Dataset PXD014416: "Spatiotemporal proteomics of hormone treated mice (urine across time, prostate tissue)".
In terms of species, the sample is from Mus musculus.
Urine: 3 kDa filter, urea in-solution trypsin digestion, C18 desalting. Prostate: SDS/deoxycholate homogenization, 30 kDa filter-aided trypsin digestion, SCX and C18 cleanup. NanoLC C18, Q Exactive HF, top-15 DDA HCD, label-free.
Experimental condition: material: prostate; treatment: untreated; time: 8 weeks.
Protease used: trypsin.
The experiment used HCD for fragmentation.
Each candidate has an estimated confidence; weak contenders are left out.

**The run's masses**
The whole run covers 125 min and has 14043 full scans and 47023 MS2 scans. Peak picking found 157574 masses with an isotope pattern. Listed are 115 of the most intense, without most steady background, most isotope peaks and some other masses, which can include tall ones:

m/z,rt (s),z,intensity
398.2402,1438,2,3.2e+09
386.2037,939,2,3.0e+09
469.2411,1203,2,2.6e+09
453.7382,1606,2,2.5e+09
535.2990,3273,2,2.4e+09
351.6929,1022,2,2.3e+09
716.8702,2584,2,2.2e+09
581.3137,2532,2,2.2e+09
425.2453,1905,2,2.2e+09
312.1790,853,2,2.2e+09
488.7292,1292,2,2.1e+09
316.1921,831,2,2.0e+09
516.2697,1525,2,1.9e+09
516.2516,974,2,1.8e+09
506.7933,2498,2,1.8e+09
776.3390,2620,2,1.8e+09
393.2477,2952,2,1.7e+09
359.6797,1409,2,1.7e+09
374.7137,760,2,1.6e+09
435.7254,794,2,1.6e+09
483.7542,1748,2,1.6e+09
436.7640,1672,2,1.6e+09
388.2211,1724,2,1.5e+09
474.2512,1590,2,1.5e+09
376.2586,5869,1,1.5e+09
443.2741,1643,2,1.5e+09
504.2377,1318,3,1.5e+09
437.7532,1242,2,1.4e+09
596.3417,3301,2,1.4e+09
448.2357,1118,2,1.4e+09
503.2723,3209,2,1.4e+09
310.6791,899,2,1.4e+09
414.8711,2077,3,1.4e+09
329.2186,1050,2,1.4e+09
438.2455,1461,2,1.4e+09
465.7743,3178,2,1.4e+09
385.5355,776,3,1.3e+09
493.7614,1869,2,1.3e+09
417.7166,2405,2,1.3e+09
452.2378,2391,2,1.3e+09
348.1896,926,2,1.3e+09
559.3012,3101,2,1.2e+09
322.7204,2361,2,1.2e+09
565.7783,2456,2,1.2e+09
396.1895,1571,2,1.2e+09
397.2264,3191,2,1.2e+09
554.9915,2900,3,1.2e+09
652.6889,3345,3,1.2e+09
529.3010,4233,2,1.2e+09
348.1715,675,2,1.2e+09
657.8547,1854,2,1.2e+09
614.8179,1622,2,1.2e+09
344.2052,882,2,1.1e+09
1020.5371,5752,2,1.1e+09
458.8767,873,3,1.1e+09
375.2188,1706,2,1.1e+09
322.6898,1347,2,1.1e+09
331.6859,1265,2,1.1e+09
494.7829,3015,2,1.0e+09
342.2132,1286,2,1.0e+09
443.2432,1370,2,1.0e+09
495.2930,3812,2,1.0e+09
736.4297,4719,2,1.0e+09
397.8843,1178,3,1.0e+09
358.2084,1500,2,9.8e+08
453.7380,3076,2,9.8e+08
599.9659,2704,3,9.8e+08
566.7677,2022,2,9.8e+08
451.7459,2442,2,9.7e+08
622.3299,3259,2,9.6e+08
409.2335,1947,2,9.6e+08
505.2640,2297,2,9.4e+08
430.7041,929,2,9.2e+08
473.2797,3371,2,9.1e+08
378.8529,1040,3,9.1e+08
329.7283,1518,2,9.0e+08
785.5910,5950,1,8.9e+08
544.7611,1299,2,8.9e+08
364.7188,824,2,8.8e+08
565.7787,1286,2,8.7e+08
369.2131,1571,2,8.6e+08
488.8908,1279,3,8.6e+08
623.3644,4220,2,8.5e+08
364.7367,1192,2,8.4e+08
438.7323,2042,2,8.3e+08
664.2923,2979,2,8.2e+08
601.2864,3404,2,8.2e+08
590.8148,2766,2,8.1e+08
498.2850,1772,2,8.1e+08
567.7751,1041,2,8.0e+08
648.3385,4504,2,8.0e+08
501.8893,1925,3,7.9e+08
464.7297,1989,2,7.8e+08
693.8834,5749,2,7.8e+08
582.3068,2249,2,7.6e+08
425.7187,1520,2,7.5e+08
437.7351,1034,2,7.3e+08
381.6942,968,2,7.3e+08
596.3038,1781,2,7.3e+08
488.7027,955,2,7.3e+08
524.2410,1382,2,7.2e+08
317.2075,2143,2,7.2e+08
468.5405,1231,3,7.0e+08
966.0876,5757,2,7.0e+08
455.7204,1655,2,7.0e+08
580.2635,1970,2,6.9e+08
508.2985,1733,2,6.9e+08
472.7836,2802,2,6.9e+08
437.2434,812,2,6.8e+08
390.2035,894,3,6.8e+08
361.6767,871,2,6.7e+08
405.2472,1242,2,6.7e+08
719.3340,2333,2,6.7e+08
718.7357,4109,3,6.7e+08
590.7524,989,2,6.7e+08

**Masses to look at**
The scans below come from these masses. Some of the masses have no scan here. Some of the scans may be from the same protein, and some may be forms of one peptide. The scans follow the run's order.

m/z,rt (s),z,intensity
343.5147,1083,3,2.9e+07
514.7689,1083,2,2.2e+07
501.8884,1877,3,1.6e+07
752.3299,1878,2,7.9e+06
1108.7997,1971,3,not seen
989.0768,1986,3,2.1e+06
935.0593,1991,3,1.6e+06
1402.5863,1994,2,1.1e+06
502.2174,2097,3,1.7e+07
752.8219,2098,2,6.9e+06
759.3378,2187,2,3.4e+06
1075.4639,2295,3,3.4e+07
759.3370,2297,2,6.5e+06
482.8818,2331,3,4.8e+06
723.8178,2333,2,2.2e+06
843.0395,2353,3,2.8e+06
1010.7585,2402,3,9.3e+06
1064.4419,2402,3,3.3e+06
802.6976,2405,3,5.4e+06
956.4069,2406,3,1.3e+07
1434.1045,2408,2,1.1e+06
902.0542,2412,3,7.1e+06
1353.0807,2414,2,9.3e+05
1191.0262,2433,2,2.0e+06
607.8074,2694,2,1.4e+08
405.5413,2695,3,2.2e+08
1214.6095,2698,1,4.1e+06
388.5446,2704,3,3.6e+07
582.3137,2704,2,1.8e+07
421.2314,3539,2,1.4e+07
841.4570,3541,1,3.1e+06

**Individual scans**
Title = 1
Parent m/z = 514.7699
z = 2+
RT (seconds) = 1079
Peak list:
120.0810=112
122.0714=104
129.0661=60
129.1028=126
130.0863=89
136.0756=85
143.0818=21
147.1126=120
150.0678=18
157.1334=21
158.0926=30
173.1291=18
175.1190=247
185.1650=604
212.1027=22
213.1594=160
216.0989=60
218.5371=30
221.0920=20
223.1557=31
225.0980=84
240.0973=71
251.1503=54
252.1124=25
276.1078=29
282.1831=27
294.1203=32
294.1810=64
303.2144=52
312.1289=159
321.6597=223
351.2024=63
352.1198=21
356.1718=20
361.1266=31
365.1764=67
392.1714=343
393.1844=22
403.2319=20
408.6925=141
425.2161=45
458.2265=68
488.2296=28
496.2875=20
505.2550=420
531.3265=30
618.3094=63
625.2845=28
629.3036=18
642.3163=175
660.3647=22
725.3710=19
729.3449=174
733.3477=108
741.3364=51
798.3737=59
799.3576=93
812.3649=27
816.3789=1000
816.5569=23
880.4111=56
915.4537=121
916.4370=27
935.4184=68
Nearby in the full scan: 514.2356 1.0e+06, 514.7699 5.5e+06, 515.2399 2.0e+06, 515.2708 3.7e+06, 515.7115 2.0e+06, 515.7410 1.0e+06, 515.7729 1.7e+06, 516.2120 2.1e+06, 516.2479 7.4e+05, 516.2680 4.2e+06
Possible identities:
1. LVSSHLGC(cam)R (confident)
Ion assignments: 816.3789 (y7); 185.1650 (a2); 505.2550 (y4); 392.1714 (y3); 175.1190 (y1); 321.6597 (y5++); 642.3163 (y5); 729.3449 (y6); 213.1594 (b2); 312.1289 (internal SSH); 408.6925 (y7++); 915.4537 (y8); 799.3576 (y7-NH3); 225.0980 (internal SH); 458.2265 (y8++); 365.1764 (y6++); 798.3737 (y7-H2O); 251.1503 (internal HL); 425.2161 (internal SSHL); 294.1203 (internal SSH-H2O); 223.1557 (internal HL-CO); 158.0926 (y1-NH3); 488.2296 (y4-NH3); 625.2845 (y5-NH3); 282.1831 (b3-H2O); 356.1718 (y6-H2O++)

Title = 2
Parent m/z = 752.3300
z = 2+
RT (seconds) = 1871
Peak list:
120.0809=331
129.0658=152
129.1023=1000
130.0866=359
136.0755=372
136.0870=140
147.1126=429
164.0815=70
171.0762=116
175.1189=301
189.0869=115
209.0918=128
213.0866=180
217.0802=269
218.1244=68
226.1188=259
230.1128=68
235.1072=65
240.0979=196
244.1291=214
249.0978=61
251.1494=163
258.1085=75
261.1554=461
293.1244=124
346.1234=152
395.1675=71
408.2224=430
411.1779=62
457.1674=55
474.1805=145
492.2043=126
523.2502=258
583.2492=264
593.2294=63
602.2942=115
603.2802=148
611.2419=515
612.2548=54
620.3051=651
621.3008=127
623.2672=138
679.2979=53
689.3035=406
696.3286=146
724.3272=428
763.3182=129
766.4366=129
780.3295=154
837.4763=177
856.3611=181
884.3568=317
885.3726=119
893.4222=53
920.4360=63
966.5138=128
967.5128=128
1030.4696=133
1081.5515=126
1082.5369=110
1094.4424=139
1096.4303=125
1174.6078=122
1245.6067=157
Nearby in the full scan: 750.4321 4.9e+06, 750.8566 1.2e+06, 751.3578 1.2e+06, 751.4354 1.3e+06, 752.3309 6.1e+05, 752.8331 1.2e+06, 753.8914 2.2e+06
Possible identities:
1. TDEQHLC(cam)PDFNK (confident)
Ion assignments: 129.1023 (y1-H2O); 620.3051 (y5); 611.2419 (b5); 261.1554 (y2); 408.2224 (y3); 147.1126 (y1); 724.3272 (b6); 130.0866 (y1-NH3); 120.0809 (imm(F)); 884.3568 (b7); 217.0802 (b2); 583.2492 (a5); 523.2502 (y4); 244.1291 (y2-NH3); 240.0979 (internal EQ-H2O); 856.3611 (a7); 213.0866 (internal PD); 251.1494 (internal HL); 780.3295 (y6); 346.1234 (b3); 603.2802 (y5-NH3); 696.3286 (a6); 474.1805 (b4); 1030.4696 (y8); 763.3182 (y6-NH3); 1096.4303 (b9); 189.0869 (a2); 602.2942 (y5-H2O); 258.1085 (internal EQ); 395.1675 (internal EQH); 230.1128 (internal EQ-CO); 593.2294 (b5-H2O); 411.1779 (internal HLC(cam)); 893.4222 (y7)

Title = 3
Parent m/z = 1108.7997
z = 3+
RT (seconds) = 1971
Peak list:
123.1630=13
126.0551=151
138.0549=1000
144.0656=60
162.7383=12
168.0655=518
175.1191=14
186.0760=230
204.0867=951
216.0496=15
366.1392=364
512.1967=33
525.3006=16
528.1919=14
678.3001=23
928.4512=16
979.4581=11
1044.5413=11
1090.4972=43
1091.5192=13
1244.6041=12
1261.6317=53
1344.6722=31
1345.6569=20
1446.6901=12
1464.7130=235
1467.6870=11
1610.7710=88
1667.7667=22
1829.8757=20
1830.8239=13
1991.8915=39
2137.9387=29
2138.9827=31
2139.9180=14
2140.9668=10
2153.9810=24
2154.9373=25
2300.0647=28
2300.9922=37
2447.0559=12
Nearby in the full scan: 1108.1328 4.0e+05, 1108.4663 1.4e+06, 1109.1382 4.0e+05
Possible identities:
1. GLVSNITQNC(cam)R with an N-glycan of about 2061 Da, composition not settled, taking the precursor as the M+2 isotope peak (fairly confident)
Ion assignments: 138.0549 (ox HexNAc fragment); 204.0867 (ox HexNAc); 168.0655 (ox HexNAc-2H2O); 366.1392 (ox HexHexNAc); 1464.7130 (Y1); 186.0760 (ox HexNAc-H2O); 1610.7710 (Y1+Fuc); 144.0656 (ox HexNAc fragment); 1261.6317 (Y0); 1991.8915 (Y4); 512.1967 (ox HexHexNAcFuc); 2153.9810 (Y5); 678.3001 (y5); 1667.7667 (Y2); 1829.8757 (Y3); 175.1191 (y1); 528.1919 (ox Hex2HexNAc); 1091.5192 (y9)

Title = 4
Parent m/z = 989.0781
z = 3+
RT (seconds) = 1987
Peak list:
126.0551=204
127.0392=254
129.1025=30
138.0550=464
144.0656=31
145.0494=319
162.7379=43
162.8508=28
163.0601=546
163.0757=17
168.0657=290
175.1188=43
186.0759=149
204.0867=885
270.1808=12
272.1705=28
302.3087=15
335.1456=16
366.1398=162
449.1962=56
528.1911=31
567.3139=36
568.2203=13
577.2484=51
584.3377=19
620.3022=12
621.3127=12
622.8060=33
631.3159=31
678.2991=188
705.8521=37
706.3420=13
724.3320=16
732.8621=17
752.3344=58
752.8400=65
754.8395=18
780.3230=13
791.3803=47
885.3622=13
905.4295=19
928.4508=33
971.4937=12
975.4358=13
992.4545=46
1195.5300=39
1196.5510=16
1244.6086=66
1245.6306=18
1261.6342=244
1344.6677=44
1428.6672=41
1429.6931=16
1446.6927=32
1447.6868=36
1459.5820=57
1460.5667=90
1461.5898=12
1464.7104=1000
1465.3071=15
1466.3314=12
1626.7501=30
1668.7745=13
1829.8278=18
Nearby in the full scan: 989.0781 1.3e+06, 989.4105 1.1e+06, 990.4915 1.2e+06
Possible identities:
1. GLVSN(HexNAc2Hex8)ITQNC(cam)R isolated at M+1 (fairly confident)
Ion assignments: 1464.7104 (Y1); 204.0867 (ox HexNAc); 138.0550 (ox HexNAc fragment); 168.0657 (ox HexNAc-2H2O); 1261.6342 (Y0); 678.2991 (y5); 366.1398 (ox HexHexNAc); 186.0759 (ox HexNAc-H2O); 449.1962 (y3); 577.2484 (y4); 791.3803 (y6); 992.4545 (y8); 175.1188 (y1); 567.3139 (b6-NH3); 144.0656 (ox HexNAc fragment); 528.1911 (ox Hex2HexNAc); 631.3159 (Y0++); 905.4295 (y7); 584.3377 (b6); 1829.8278 (Y3); 732.8621 (Y1++); 335.1456 (y2); 975.4358 (y8-NH3); 270.1808 (b3)

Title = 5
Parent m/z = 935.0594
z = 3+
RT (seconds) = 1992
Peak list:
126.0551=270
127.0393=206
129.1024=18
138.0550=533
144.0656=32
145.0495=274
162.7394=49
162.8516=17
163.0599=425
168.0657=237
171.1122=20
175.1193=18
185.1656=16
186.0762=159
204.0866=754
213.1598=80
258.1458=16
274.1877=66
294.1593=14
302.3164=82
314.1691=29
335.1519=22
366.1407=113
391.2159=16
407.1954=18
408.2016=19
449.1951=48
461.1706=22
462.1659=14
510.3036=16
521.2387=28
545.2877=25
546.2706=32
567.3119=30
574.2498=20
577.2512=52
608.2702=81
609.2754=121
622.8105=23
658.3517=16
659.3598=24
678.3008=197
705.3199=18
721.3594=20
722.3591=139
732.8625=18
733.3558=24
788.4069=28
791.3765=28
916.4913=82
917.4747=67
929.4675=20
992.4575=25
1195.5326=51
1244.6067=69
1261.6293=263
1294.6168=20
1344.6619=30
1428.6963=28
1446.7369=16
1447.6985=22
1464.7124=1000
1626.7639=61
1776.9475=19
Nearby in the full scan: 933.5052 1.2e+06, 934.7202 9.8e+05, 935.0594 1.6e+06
Possible identities:
1. GLVSN(HexNAc2Hex7)ITQNC(cam)R isolated at M+1 (fairly confident)
Ion assignments: 1464.7124 (Y1); 204.0866 (ox HexNAc); 138.0550 (ox HexNAc fragment); 1261.6293 (Y0); 168.0657 (ox HexNAc-2H2O); 678.3008 (y5); 186.0762 (ox HexNAc-H2O); 366.1407 (ox HexHexNAc); 213.1598 (internal LV); 577.2512 (y4); 449.1951 (y3); 546.2706 (y9++); 144.0656 (ox HexNAc fragment); 567.3119 (b6-NH3); 791.3765 (y6); 992.4575 (y8); 335.1519 (y2); 171.1122 (b2); 175.1193 (y1); 732.8625 (Y1++); 185.1656 (internal LV-CO)

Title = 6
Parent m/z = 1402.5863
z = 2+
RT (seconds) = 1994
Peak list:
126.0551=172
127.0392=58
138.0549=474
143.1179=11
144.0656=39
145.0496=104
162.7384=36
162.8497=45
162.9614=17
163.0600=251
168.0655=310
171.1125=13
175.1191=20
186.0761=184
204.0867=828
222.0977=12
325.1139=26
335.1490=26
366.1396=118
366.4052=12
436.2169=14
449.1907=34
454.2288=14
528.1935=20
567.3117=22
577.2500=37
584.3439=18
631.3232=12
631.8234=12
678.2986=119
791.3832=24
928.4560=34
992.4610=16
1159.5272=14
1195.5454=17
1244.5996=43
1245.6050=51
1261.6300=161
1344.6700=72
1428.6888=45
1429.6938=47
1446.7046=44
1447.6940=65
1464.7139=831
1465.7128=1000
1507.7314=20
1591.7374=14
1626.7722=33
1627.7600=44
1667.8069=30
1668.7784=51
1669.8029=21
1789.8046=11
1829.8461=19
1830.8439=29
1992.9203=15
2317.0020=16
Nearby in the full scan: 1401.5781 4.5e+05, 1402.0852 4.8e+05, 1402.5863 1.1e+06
Possible identities:
1. GLVSN(HexNAc2Hex7)ITQNC(cam)R isolated at M+2 (fairly confident)
Ion assignments: 1465.7128 (Y1 isotope); 1464.7139 (Y1); 204.0867 (ox HexNAc); 138.0549 (ox HexNAc fragment); 168.0655 (ox HexNAc-2H2O); 186.0761 (ox HexNAc-H2O); 1261.6300 (Y0); 678.2986 (y5); 366.1396 (ox HexHexNAc); 144.0656 (ox HexNAc fragment); 577.2500 (y4); 449.1907 (y3); 1667.8069 (Y2); 1830.8439 (Y3 isotope); 335.1490 (y2); 791.3832 (y6); 567.3117 (b6-NH3); 528.1935 (ox Hex2HexNAc); 175.1191 (y1); 1829.8461 (Y3); 584.3439 (b6); 992.4610 (y8); 454.2288 (b5-NH3); 171.1125 (b2); 631.8234 (Y0++ isotope); 631.3232 (Y0++); 143.1179 (a2)

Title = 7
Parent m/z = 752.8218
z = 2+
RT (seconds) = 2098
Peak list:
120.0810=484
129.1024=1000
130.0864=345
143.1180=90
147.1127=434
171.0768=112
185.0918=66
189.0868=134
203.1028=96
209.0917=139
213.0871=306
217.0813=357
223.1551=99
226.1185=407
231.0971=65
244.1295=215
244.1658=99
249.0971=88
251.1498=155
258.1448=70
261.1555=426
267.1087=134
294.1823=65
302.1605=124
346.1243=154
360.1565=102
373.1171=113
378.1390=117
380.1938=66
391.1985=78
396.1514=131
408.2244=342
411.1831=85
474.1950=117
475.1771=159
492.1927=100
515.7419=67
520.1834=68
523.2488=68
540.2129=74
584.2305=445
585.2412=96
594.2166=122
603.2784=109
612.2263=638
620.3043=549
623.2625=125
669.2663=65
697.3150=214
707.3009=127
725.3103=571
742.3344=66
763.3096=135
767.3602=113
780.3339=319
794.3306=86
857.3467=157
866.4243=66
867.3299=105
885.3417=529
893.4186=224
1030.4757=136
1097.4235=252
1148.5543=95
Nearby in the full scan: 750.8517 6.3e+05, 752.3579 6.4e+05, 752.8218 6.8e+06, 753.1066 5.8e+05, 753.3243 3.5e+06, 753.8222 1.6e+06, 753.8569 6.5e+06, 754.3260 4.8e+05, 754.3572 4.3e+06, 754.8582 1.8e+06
Compared with scan 2, the neutral mass is about 0.98 Da heavier. The peaks in common include scan 2's y1, y2, y3, y4, y5, y6, y7 and y8. Shifted by that mass: that scan's b5 to 612.2263, b6 to 725.3103, b7 to 885.3417, b9 to 1097.4235.
Possible identities:
1. TDEQ(deam)HLC(cam)PDFNK (confident)
Ion assignments: 129.1024 (y1-H2O); 612.2263 (b5); 725.3103 (b6); 620.3043 (y5); 885.3417 (b7); 120.0810 (imm(F)); 584.2305 (a5); 147.1127 (y1); 261.1555 (y2); 217.0813 (b2); 130.0864 (y1-NH3); 408.2244 (y3); 780.3339 (y6); 213.0871 (internal PD); 1097.4235 (b9); 893.4186 (y7); 244.1295 (y2-NH3); 697.3150 (a6); 857.3467 (a7); 251.1498 (internal HL); 346.1243 (b3); 1030.4757 (y8); 763.3096 (y6-NH3); 267.1087 (internal Q(deam)H); 189.0868 (a2); 396.1514 (internal EQ(deam)H); 707.3009 (b6-H2O); 594.2166 (b5-H2O); 378.1390 (internal EQ(deam)H-H2O); 474.1950 (internal PDFN); 373.1171 (internal C(cam)PD); 603.2784 (y5-NH3); 867.3299 (b7-H2O); 360.1565 (internal PDF); 223.1551 (internal HL-CO); 411.1831 (internal HLC(cam)); 391.1985 (y3-NH3); 540.2129 (b9-H2O++); 523.2488 (y4); 520.1834 (internal C(cam)PDF); 515.7419 (y8++); 185.0918 (internal PD-CO); 380.1938 (internal Q(deam)HL)

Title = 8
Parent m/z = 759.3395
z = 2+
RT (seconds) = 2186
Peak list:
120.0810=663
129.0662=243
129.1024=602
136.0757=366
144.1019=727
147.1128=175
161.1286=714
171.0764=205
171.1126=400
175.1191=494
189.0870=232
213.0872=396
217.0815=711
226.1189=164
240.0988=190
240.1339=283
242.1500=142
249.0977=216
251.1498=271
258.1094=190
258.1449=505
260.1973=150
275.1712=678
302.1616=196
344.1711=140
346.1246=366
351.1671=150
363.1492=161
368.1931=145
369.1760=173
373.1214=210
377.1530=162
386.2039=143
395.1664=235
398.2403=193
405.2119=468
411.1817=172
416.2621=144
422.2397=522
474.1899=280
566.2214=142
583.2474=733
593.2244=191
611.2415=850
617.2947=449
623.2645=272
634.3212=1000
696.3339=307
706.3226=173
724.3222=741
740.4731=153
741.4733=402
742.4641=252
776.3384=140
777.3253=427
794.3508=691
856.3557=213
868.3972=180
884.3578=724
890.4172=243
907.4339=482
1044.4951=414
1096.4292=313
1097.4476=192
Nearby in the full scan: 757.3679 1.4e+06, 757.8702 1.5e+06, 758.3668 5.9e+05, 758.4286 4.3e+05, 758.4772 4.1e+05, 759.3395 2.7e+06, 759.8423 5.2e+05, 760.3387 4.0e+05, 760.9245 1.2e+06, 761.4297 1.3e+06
Possible identities: no reliable match

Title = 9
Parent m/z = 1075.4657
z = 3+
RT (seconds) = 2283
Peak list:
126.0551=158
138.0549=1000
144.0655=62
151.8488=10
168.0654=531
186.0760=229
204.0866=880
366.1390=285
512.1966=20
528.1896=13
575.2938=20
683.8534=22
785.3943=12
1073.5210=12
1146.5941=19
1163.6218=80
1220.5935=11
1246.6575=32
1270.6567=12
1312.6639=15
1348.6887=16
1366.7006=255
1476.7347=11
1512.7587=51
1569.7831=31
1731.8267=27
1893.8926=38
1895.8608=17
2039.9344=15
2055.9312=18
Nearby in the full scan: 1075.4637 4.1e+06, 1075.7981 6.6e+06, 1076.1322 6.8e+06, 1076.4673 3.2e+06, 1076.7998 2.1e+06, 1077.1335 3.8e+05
Possible identities: not identified

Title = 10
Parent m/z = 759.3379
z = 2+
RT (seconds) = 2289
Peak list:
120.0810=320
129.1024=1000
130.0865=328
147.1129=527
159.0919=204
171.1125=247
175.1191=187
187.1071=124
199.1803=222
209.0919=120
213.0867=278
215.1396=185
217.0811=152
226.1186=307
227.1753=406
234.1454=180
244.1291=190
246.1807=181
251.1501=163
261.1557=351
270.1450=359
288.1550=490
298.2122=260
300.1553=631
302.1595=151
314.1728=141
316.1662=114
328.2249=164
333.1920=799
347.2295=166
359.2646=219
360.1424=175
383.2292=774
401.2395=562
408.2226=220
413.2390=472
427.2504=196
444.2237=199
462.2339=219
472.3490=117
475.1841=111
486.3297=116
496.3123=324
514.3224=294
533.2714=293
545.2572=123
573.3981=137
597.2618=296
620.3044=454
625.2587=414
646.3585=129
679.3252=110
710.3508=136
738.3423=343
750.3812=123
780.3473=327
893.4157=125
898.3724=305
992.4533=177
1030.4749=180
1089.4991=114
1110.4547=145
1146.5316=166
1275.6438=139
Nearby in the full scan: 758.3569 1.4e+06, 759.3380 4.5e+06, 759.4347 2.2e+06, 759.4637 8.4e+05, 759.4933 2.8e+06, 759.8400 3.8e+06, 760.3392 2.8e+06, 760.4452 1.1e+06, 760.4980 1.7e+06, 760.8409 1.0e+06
Relative to scan 2, the neutral mass is about 14.02 Da heavier. Shared peaks include scan 2's b2, y1, y2, y3, y5, y7 and y8. Shifted by that mass: scan 2's b3 to 360.1424, b5 to 625.2587, b6 to 738.3423, b7 to 898.3724, b9 to 1110.4547.
Possible identities:
1. TDE(me)QHLC(cam)PDFNK (leaning)
2. TD(me)EQHLC(cam)PDFNK (doubtful)
Ion assignments under the best match: 129.1024 (y1-H2O); 147.1129 (y1); 620.3044 (y5); 625.2587 (b5); 261.1557 (y2); 738.3423 (b6); 130.0865 (y1-NH3); 120.0810 (imm(F)); 898.3724 (b7); 597.2618 (a5); 408.2226 (y3); 244.1291 (y2-NH3); 1030.4749 (y8); 360.1424 (b3); 217.0811 (b2); 1110.4547 (b9); 710.3508 (a6); 893.4157 (y7)

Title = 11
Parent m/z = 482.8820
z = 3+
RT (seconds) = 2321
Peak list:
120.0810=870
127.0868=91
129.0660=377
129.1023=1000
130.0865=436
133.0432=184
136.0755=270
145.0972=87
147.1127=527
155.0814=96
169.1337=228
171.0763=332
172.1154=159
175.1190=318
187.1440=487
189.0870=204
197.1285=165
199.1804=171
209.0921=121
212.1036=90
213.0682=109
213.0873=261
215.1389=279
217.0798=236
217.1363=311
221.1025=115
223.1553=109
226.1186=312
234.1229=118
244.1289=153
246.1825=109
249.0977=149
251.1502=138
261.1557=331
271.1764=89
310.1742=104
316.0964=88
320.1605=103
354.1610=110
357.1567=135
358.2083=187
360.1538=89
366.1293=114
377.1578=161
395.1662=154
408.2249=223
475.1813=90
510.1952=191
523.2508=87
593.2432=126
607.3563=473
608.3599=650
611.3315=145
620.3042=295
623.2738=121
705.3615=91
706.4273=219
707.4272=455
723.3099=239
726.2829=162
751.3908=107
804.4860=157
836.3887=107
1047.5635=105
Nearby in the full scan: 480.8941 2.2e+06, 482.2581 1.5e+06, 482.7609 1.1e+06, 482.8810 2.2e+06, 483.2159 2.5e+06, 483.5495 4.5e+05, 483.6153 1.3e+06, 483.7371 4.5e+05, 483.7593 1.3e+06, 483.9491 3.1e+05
Relative to scan 2, this peptide measures about 57.02 Da lighter. Recurring here: that scan's b2, y1, y2, y3, y4 and y5. Shifted by that mass: scan 2's y6 to 723.3099, y7 to 836.3887.
Possible identities:
1. TDEQHLCPDFNK (confident)
Ion assignments: 129.1023 (y1-H2O); 120.0810 (imm(F)); 147.1127 (y1); 130.0865 (y1-NH3); 261.1557 (y2); 620.3042 (y5); 723.3099 (y6); 217.0798 (b2); 408.2249 (y3); 189.0870 (a2); 510.1952 (internal DEQH); 377.1578 (internal EQH-H2O); 395.1662 (internal EQH); 244.1289 (y2-NH3); 354.1610 (internal HLC); 836.3887 (y7); 360.1538 (internal PDF); 316.0964 (internal CPD); 523.2508 (y4)

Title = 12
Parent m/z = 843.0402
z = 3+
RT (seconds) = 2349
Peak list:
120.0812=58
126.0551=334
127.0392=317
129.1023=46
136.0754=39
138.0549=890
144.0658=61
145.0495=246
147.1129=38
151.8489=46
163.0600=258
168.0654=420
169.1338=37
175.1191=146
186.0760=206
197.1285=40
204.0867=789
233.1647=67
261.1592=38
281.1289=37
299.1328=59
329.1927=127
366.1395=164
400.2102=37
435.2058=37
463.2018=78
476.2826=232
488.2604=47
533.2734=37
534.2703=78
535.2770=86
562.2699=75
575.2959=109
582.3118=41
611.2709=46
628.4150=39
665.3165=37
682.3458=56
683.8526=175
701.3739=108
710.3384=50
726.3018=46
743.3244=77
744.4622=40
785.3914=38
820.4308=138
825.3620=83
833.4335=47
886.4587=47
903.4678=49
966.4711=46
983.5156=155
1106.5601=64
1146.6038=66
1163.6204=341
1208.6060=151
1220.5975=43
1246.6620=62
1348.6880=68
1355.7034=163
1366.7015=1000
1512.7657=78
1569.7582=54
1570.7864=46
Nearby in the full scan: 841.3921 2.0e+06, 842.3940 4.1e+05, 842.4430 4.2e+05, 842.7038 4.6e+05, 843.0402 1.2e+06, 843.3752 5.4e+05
Possible identities:
1. IFTN(HexNAc2Hex5Fuc1)ISGHFK isolated at M+1 (fairly confident)
Ion assignments: 1366.7015 (Y1); 138.0549 (ox HexNAc fragment); 204.0867 (ox HexNAc); 168.0654 (ox HexNAc-2H2O); 1163.6204 (Y0); 186.0760 (ox HexNAc-H2O); 683.8526 (Y1++); 366.1395 (ox HexHexNAc); 575.2959 (y5); 1512.7657 (Y1+Fuc); 233.1647 (a2); 144.0658 (ox HexNAc fragment); 120.0812 (imm(F)); 903.4678 (y8); 488.2604 (y4); 129.1023 (y1-H2O); 582.3118 (Y0++); 147.1129 (y1); 261.1592 (b2); 785.3914 (y7-NH3)

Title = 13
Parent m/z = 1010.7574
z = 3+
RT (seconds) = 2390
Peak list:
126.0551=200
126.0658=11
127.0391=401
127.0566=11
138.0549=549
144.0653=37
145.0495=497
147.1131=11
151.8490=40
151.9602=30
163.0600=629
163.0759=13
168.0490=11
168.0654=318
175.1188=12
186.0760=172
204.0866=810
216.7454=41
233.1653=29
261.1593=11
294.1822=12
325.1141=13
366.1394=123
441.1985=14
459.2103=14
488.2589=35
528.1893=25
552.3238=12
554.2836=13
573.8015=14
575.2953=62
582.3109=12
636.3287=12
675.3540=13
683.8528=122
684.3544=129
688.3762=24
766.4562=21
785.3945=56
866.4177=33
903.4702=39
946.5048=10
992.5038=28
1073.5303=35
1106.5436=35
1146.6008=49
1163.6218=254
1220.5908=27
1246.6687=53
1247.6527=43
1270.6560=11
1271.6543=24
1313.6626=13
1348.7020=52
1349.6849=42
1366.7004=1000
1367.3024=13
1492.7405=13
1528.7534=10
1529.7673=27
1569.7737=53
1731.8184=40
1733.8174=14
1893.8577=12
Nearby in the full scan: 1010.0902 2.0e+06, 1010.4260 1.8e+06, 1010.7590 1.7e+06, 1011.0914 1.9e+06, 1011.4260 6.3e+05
Possible identities:
1. IFTN(HexNAc2Hex9)ISGHFK isolated at M+2 (fairly confident)
Ion assignments: 1366.7004 (Y1); 204.0866 (ox HexNAc); 138.0549 (ox HexNAc fragment); 168.0654 (ox HexNAc-2H2O); 1163.6218 (Y0); 186.0760 (ox HexNAc-H2O); 684.3544 (Y1++ isotope); 366.1394 (ox HexHexNAc); 683.8528 (Y1++); 575.2953 (y5); 785.3945 (y7-NH3); 1569.7737 (Y2); 903.4702 (y8); 144.0653 (ox HexNAc fragment); 488.2589 (y4); 866.4177 (Y3++); 233.1653 (a2); 528.1893 (ox Hex2HexNAc); 688.3762 (y6); 582.3109 (Y0++); 294.1822 (y2); 147.1131 (y1); 261.1593 (b2)

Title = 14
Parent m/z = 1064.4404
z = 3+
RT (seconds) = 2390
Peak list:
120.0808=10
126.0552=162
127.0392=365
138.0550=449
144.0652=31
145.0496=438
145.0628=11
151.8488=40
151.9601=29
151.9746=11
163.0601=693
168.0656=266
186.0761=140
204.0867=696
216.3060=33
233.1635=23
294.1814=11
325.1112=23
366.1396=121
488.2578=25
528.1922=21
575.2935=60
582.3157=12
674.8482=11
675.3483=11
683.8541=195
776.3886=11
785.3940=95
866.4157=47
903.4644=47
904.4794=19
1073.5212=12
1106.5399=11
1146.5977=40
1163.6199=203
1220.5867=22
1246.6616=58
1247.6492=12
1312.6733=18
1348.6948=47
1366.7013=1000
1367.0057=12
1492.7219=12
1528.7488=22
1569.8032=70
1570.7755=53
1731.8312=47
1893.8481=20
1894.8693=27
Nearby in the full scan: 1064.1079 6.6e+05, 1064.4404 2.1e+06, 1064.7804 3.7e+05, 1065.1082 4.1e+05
Possible identities:
1. IFTN(HexNAc2Hex10)ISGHFK isolated at M+1 (fairly confident)
Ion assignments: 1366.7013 (Y1); 204.0867 (ox HexNAc); 138.0550 (ox HexNAc fragment); 168.0656 (ox HexNAc-2H2O); 1163.6199 (Y0); 683.8541 (Y1++); 186.0761 (ox HexNAc-H2O); 366.1396 (ox HexHexNAc); 785.3940 (y7-NH3); 1569.8032 (Y2); 575.2935 (y5); 903.4644 (y8); 1731.8312 (Y3); 866.4157 (Y3++); 144.0652 (ox HexNAc fragment); 488.2578 (y4); 233.1635 (a2); 528.1922 (ox Hex2HexNAc); 1893.8481 (Y4); 582.3157 (Y0++); 294.1814 (y2); 120.0808 (imm(F))

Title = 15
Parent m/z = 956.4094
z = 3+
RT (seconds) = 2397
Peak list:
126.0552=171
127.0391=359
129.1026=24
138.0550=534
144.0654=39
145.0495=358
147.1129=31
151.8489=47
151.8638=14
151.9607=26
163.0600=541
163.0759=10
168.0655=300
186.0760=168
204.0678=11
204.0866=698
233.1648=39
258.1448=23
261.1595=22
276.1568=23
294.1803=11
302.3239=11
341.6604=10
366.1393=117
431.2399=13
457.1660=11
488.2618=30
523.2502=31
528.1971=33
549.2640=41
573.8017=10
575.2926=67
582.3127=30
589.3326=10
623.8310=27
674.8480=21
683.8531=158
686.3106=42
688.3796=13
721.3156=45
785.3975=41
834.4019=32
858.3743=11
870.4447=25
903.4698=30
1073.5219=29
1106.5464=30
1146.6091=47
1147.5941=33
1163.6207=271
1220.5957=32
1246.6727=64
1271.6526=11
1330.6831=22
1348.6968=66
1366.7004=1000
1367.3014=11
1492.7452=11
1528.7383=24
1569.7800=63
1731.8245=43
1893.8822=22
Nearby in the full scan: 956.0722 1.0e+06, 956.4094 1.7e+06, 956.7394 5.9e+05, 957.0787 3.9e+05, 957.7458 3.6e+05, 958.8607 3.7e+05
Possible identities:
1. IFTN(HexNAc2Hex8)ISGHFK isolated at M+1 (fairly confident)
Ion assignments: 1366.7004 (Y1); 204.0866 (ox HexNAc); 138.0550 (ox HexNAc fragment); 168.0655 (ox HexNAc-2H2O); 1163.6207 (Y0); 186.0760 (ox HexNAc-H2O); 683.8531 (Y1++); 366.1393 (ox HexHexNAc); 575.2926 (y5); 1569.7800 (Y2); 1731.8245 (Y3); 785.3975 (y7-NH3); 233.1648 (a2); 144.0654 (ox HexNAc fragment); 528.1971 (ox Hex2HexNAc); 147.1129 (y1); 488.2618 (y4); 903.4698 (y8); 582.3127 (Y0++); 870.4447 (b8); 129.1026 (y1-H2O); 258.1448 (internal ISG); 1893.8822 (Y4); 261.1595 (b2); 688.3796 (y6); 431.2399 (y3); 294.1803 (y2); 589.3326 (b5)

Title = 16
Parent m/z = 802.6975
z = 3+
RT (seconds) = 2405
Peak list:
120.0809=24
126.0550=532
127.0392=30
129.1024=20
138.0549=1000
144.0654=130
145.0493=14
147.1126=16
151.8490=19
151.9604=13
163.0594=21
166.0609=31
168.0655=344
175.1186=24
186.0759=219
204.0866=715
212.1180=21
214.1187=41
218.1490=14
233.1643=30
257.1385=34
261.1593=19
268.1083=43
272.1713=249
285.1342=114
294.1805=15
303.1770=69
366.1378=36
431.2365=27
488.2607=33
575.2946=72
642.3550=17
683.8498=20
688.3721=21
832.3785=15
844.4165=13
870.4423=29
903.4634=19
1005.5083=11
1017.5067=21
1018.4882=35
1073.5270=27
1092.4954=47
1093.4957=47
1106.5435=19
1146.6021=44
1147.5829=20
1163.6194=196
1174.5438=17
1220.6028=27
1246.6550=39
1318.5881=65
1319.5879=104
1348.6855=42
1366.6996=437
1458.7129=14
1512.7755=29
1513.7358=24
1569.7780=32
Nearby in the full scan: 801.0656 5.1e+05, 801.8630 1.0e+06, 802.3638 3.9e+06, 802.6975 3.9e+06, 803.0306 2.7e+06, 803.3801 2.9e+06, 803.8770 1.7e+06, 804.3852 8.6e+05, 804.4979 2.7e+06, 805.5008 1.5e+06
Possible identities:
1. IFTN(HexNAc3Hex3Fuc1)ISGHFK isolated at M+1 (fairly confident)
Ion assignments: 138.0549 (ox HexNAc fragment); 204.0866 (ox HexNAc); 1366.6996 (Y1); 168.0655 (ox HexNAc-2H2O); 186.0759 (ox HexNAc-H2O); 1163.6194 (Y0); 144.0654 (ox HexNAc fragment); 285.1342 (internal HF); 575.2946 (y5); 366.1378 (ox HexHexNAc); 257.1385 (internal HF-CO); 488.2607 (y4); 1569.7780 (Y2); 233.1643 (a2); 870.4423 (b8); 431.2365 (y3); 120.0809 (imm(F)); 688.3721 (y6); 1017.5067 (b9); 129.1024 (y1-H2O); 683.8498 (Y1++); 261.1593 (b2); 903.4634 (y8); 147.1126 (y1); 294.1805 (y2)

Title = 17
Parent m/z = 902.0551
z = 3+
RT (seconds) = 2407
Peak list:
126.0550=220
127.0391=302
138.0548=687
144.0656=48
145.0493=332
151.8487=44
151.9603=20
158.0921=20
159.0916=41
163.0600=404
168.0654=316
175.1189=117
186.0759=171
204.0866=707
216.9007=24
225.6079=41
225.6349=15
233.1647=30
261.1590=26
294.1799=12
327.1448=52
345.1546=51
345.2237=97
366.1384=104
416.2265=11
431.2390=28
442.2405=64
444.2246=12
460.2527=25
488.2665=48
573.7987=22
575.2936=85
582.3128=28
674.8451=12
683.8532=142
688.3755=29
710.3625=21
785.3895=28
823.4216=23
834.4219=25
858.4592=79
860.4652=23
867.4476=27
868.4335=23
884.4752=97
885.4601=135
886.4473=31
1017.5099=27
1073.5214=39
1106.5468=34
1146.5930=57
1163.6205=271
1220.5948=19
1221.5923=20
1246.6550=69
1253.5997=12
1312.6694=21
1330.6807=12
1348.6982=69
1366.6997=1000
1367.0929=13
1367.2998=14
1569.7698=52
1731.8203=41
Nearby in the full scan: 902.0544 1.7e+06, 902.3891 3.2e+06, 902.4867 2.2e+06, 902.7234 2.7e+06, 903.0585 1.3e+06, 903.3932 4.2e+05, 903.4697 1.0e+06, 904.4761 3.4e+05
Possible identities:
1. IFTN(HexNAc2Hex7)ISGHFK (fairly confident)
Ion assignments: 1366.6997 (Y1); 204.0866 (ox HexNAc); 138.0548 (ox HexNAc fragment); 168.0654 (ox HexNAc-2H2O); 1163.6205 (Y0); 186.0759 (ox HexNAc-H2O); 683.8532 (Y1++); 885.4601 (y8-H2O); 366.1384 (ox HexHexNAc); 575.2936 (y5); 1569.7698 (Y2); 144.0656 (ox HexNAc fragment); 1731.8203 (Y3); 886.4473 (y8-NH3); 233.1647 (a2); 688.3755 (y6); 582.3128 (Y0++); 431.2390 (y3); 785.3895 (y7-NH3); 1017.5099 (b9); 261.1590 (b2); 294.1799 (y2)

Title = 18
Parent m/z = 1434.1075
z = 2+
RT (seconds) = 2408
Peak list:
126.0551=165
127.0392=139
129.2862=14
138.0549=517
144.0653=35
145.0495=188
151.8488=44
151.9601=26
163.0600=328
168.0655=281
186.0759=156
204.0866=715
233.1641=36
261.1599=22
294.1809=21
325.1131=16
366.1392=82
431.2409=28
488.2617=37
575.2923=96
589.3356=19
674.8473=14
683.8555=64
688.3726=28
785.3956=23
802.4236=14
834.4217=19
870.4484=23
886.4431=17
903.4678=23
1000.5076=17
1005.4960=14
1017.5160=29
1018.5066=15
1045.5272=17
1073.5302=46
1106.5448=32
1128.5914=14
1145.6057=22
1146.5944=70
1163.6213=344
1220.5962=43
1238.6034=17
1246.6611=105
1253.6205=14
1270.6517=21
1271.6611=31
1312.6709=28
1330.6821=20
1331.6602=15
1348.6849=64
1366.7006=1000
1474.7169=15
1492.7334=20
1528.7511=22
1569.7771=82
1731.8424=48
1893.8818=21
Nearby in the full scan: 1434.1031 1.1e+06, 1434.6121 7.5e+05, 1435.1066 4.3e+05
Possible identities:
1. IFTN(HexNAc2Hex8)ISGHFK isolated at M+1 (fairly confident)
Ion assignments: 1366.7006 (Y1); 204.0866 (ox HexNAc); 138.0549 (ox HexNAc fragment); 1163.6213 (Y0); 168.0655 (ox HexNAc-2H2O); 186.0759 (ox HexNAc-H2O); 575.2923 (y5); 1569.7771 (Y2); 366.1392 (ox HexHexNAc); 683.8555 (Y1++); 1731.8424 (Y3); 488.2617 (y4); 233.1641 (a2); 144.0653 (ox HexNAc fragment); 1017.5160 (b9); 688.3726 (y6); 431.2409 (y3); 785.3956 (y7-NH3); 870.4484 (b8); 903.4678 (y8); 261.1599 (b2); 294.1809 (y2); 1893.8818 (Y4); 589.3356 (b5); 886.4431 (y8-NH3); 802.4236 (y7)

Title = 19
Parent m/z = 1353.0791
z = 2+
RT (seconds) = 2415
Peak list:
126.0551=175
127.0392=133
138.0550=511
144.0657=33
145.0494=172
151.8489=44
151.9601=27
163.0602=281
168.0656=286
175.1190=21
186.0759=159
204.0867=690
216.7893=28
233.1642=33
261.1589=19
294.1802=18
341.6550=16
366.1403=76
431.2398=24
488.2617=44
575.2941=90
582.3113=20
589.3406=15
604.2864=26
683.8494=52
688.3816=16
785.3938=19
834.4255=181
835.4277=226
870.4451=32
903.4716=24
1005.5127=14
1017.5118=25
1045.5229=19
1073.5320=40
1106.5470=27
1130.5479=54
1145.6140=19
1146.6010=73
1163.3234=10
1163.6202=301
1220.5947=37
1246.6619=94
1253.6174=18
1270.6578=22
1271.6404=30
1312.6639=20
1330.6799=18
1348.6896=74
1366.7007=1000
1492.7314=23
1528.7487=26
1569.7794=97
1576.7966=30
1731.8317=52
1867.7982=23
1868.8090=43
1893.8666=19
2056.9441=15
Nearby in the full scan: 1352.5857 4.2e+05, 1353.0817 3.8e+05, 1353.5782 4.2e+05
Possible identities:
1. IFTN(HexNAc2Hex7)ISGHFK isolated at M+1 (fairly confident)
Ion assignments: 1366.7007 (Y1); 204.0867 (ox HexNAc); 138.0550 (ox HexNAc fragment); 1163.6202 (Y0); 168.0656 (ox HexNAc-2H2O); 186.0759 (ox HexNAc-H2O); 1569.7794 (Y2); 575.2941 (y5); 366.1403 (ox HexHexNAc); 683.8494 (Y1++); 1731.8317 (Y3); 488.2617 (y4); 144.0657 (ox HexNAc fragment); 233.1642 (a2); 870.4451 (b8); 1017.5118 (b9); 431.2398 (y3); 903.4716 (y8); 582.3113 (Y0++); 785.3938 (y7-NH3); 1893.8666 (Y4); 261.1589 (b2); 294.1802 (y2); 688.3816 (y6); 589.3406 (b5)

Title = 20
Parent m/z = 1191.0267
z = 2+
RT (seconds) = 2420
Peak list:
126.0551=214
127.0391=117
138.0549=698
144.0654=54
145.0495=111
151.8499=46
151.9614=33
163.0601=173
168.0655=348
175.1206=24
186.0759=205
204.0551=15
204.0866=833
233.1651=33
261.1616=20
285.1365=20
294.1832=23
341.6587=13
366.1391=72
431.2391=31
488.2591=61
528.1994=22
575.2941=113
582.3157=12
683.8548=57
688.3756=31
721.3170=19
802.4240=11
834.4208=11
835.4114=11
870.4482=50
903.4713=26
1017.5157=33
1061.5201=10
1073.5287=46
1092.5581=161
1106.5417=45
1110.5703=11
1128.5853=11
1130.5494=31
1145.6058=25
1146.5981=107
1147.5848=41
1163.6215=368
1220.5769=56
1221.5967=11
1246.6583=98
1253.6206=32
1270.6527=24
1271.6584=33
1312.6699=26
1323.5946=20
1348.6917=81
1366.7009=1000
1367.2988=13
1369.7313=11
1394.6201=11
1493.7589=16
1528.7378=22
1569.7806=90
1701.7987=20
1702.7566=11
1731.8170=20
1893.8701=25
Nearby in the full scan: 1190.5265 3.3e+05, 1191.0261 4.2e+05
Possible identities:
1. IFTN(HexNAc2Hex5)ISGHFK isolated at M+1 (fairly confident)
Ion assignments: 1366.7009 (Y1); 204.0866 (ox HexNAc); 138.0549 (ox HexNAc fragment); 1163.6215 (Y0); 168.0655 (ox HexNAc-2H2O); 186.0759 (ox HexNAc-H2O); 575.2941 (y5); 1569.7806 (Y2); 366.1391 (ox HexHexNAc); 488.2591 (y4); 683.8548 (Y1++); 144.0654 (ox HexNAc fragment); 870.4482 (b8); 1017.5157 (b9); 233.1651 (a2); 688.3756 (y6); 431.2391 (y3); 903.4713 (y8); 1893.8701 (Y4); 294.1832 (y2); 528.1994 (ox Hex2HexNAc); 261.1616 (b2); 1731.8170 (Y3); 285.1365 (internal HF); 582.3157 (Y0++); 802.4240 (y7)

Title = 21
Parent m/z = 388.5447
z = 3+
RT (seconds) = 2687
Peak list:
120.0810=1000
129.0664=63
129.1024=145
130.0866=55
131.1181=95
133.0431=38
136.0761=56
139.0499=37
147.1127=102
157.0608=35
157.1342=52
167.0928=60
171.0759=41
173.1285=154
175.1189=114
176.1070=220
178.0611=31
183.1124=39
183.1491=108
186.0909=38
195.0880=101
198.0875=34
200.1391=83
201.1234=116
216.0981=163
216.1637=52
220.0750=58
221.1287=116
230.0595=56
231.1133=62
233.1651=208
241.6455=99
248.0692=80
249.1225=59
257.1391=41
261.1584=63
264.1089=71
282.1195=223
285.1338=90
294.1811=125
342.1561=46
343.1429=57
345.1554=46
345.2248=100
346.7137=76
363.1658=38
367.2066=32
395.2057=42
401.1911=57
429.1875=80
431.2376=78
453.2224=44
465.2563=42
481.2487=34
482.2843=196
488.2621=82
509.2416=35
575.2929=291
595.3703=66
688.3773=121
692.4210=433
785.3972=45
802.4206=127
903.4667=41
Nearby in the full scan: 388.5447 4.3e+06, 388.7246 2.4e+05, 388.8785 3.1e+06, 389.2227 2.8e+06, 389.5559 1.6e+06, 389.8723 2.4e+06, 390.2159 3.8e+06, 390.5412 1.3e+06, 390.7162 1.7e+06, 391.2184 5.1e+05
Possible identities:
1. IFTNISGHFK (confident)
Ion assignments: 120.0810 (imm(F)); 575.2929 (y5); 282.1195 (internal SGH); 233.1651 (a2); 129.1024 (y1-H2O); 802.4206 (y7); 294.1811 (y2); 688.3773 (y6); 147.1127 (y1); 488.2621 (y4); 429.1875 (internal SGHF); 431.2376 (y3); 264.1089 (internal SGH-H2O); 261.1584 (b2); 130.0866 (y1-NH3); 342.1561 (internal GHF); 345.1554 (internal FTN-H2O); 785.3972 (y7-NH3); 395.2057 (internal ISGH); 903.4667 (y8); 363.1658 (internal FTN)

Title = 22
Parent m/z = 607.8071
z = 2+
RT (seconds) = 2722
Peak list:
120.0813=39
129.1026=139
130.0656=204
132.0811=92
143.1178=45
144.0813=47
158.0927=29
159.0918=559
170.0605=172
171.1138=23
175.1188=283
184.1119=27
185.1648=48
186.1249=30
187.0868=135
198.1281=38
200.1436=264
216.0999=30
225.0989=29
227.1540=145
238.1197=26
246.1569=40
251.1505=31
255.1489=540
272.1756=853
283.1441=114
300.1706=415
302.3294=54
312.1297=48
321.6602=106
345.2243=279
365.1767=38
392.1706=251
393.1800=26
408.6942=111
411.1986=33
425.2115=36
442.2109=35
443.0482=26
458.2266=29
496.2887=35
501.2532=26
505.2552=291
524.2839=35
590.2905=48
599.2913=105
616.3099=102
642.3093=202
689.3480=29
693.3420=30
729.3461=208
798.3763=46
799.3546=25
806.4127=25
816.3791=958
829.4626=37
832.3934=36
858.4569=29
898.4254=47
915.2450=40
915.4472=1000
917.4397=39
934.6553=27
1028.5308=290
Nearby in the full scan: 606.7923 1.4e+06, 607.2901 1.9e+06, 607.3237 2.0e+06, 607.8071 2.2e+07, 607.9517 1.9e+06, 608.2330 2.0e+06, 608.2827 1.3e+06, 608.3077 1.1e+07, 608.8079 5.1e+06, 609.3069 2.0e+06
Against scan 1, the neutral mass is about 186.07 Da heavier. Shared peaks include scan 1's y5, y5++, y6, y6++, y7, y7++, y8 and y8++.
Possible identities:
1. WLVSSHLGC(cam)R (confident)
Ion assignments: 915.4472 (y8); 816.3791 (y7); 272.1756 (a2); 159.0918 (imm(W)); 300.1706 (b2); 505.2552 (y4); 1028.5308 (y9); 175.1188 (y1); 392.1706 (y3); 729.3461 (y6); 642.3093 (y5); 408.6942 (y7++); 321.6602 (y5++); 599.2913 (precursor-NH3++); 312.1297 (internal SSH); 898.4254 (y8-NH3); 143.1178 (internal LG-CO); 365.1767 (y6++); 425.2115 (internal SSHL); 411.1986 (internal VSSH); 251.1505 (internal HL); 458.2266 (y8++); 225.0989 (internal SH); 158.0927 (y1-NH3); 799.3546 (y7-NH3); 171.1138 (internal LG)

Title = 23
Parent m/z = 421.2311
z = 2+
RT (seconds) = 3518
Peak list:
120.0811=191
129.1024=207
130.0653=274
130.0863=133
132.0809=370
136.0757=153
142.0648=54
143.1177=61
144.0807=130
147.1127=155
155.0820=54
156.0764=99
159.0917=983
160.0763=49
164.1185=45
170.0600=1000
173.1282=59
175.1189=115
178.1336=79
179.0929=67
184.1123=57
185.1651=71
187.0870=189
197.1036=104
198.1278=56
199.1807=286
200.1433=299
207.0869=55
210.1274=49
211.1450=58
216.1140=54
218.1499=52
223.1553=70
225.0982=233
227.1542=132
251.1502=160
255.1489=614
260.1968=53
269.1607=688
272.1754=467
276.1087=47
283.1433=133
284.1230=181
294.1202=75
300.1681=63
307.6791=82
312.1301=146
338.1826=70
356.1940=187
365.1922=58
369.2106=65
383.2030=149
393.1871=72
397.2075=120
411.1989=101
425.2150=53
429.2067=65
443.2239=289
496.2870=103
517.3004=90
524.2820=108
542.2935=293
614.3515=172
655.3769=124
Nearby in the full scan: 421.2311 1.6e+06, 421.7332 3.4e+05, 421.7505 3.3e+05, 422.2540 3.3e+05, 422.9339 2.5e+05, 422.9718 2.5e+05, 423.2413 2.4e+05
Compared with scan 22, the neutral mass is about 373.15 Da lighter. The peaks in common include that scan's b2. Moved by the same mass: scan 22's y5 to 269.1607 (y2 here), y6 to 356.1940 (y3 here), y7 to 443.2239 (y4 here), y8 to 542.2935 (y5 here), y9 to 655.3769 (y6 here).
Possible identities:
1. WLVSSHL (confident)
Ion assignments: 159.0917 (imm(W)); 269.1607 (y2); 272.1754 (a2); 542.2935 (y5); 443.2239 (y4); 356.1940 (y3); 251.1502 (y2-H2O); 312.1301 (internal SSH); 655.3769 (y6); 524.2820 (y5-H2O); 411.1989 (internal VSSH); 294.1202 (internal SSH-H2O); 338.1826 (y3-H2O); 300.1681 (b2); 425.2150 (y4-H2O)

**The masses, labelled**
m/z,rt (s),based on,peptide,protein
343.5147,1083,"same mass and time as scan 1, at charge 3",LVSSHLGC(cam)R,Fcgbpl1
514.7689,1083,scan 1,LVSSHLGC(cam)R,Fcgbpl1
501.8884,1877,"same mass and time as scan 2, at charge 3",TDEQHLC(cam)PDFNK,Fcgbpl1
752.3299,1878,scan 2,TDEQHLC(cam)PDFNK,Fcgbpl1
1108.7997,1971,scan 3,"GLVSNITQNC(cam)R carrying about 2061 Da of N-glycan of unsettled composition, taking the precursor as the M+2 isotope peak",Fcgbpl1
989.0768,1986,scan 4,GLVSN(HexNAc2Hex8)ITQNC(cam)R isolated at M+1,Fcgbpl1
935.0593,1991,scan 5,GLVSN(HexNAc2Hex7)ITQNC(cam)R isolated at M+1,Fcgbpl1
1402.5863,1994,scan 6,GLVSN(HexNAc2Hex7)ITQNC(cam)R isolated at M+2,Fcgbpl1
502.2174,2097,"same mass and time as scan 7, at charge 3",TDEQ(deam)HLC(cam)PDFNK,Fcgbpl1
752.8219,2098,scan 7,TDEQ(deam)HLC(cam)PDFNK,Fcgbpl1
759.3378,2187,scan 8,unassigned,-
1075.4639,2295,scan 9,unassigned,-
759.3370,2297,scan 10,TDE(me)QHLC(cam)PDFNK (site uncertain),Fcgbpl1
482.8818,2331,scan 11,TDEQHLCPDFNK,Fcgbpl1
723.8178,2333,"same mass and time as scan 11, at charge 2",TDEQHLCPDFNK,Fcgbpl1
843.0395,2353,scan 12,IFTN(HexNAc2Hex5Fuc1)ISGHFK isolated at M+1,Fcgbpl1
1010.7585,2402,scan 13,IFTN(HexNAc2Hex9)ISGHFK isolated at M+2,Fcgbpl1
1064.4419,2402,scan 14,IFTN(HexNAc2Hex10)ISGHFK isolated at M+1,Fcgbpl1
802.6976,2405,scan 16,IFTN(HexNAc3Hex3Fuc1)ISGHFK isolated at M+1,Fcgbpl1
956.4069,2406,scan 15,IFTN(HexNAc2Hex8)ISGHFK isolated at M+1,Fcgbpl1
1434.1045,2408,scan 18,IFTN(HexNAc2Hex8)ISGHFK isolated at M+1,Fcgbpl1
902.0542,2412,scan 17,IFTN(HexNAc2Hex7)ISGHFK,Fcgbpl1
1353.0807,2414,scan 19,IFTN(HexNAc2Hex7)ISGHFK isolated at M+1,Fcgbpl1
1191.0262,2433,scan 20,IFTN(HexNAc2Hex5)ISGHFK isolated at M+1,Fcgbpl1
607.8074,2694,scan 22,WLVSSHLGC(cam)R,Fcgbpl1
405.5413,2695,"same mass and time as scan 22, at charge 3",WLVSSHLGC(cam)R,Fcgbpl1
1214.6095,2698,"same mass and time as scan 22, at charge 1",WLVSSHLGC(cam)R,Fcgbpl1
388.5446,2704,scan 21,IFTNISGHFK,Fcgbpl1
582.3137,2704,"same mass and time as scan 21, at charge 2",IFTNISGHFK,Fcgbpl1
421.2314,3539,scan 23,WLVSSHL,Fcgbpl1
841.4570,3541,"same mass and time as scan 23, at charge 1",WLVSSHL,Fcgbpl1

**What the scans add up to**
- Scans 1, 2, 3, 4, 5, 6, 7, 10, 11, 12, 13, 14, 15, 16, 17, 18, 19, 20, 21, 22 and 23: 6 peptides of Mucin-2 (Fcgbpl1, E9PVG8). These scans cover residues 616-658 of its 2581 residues.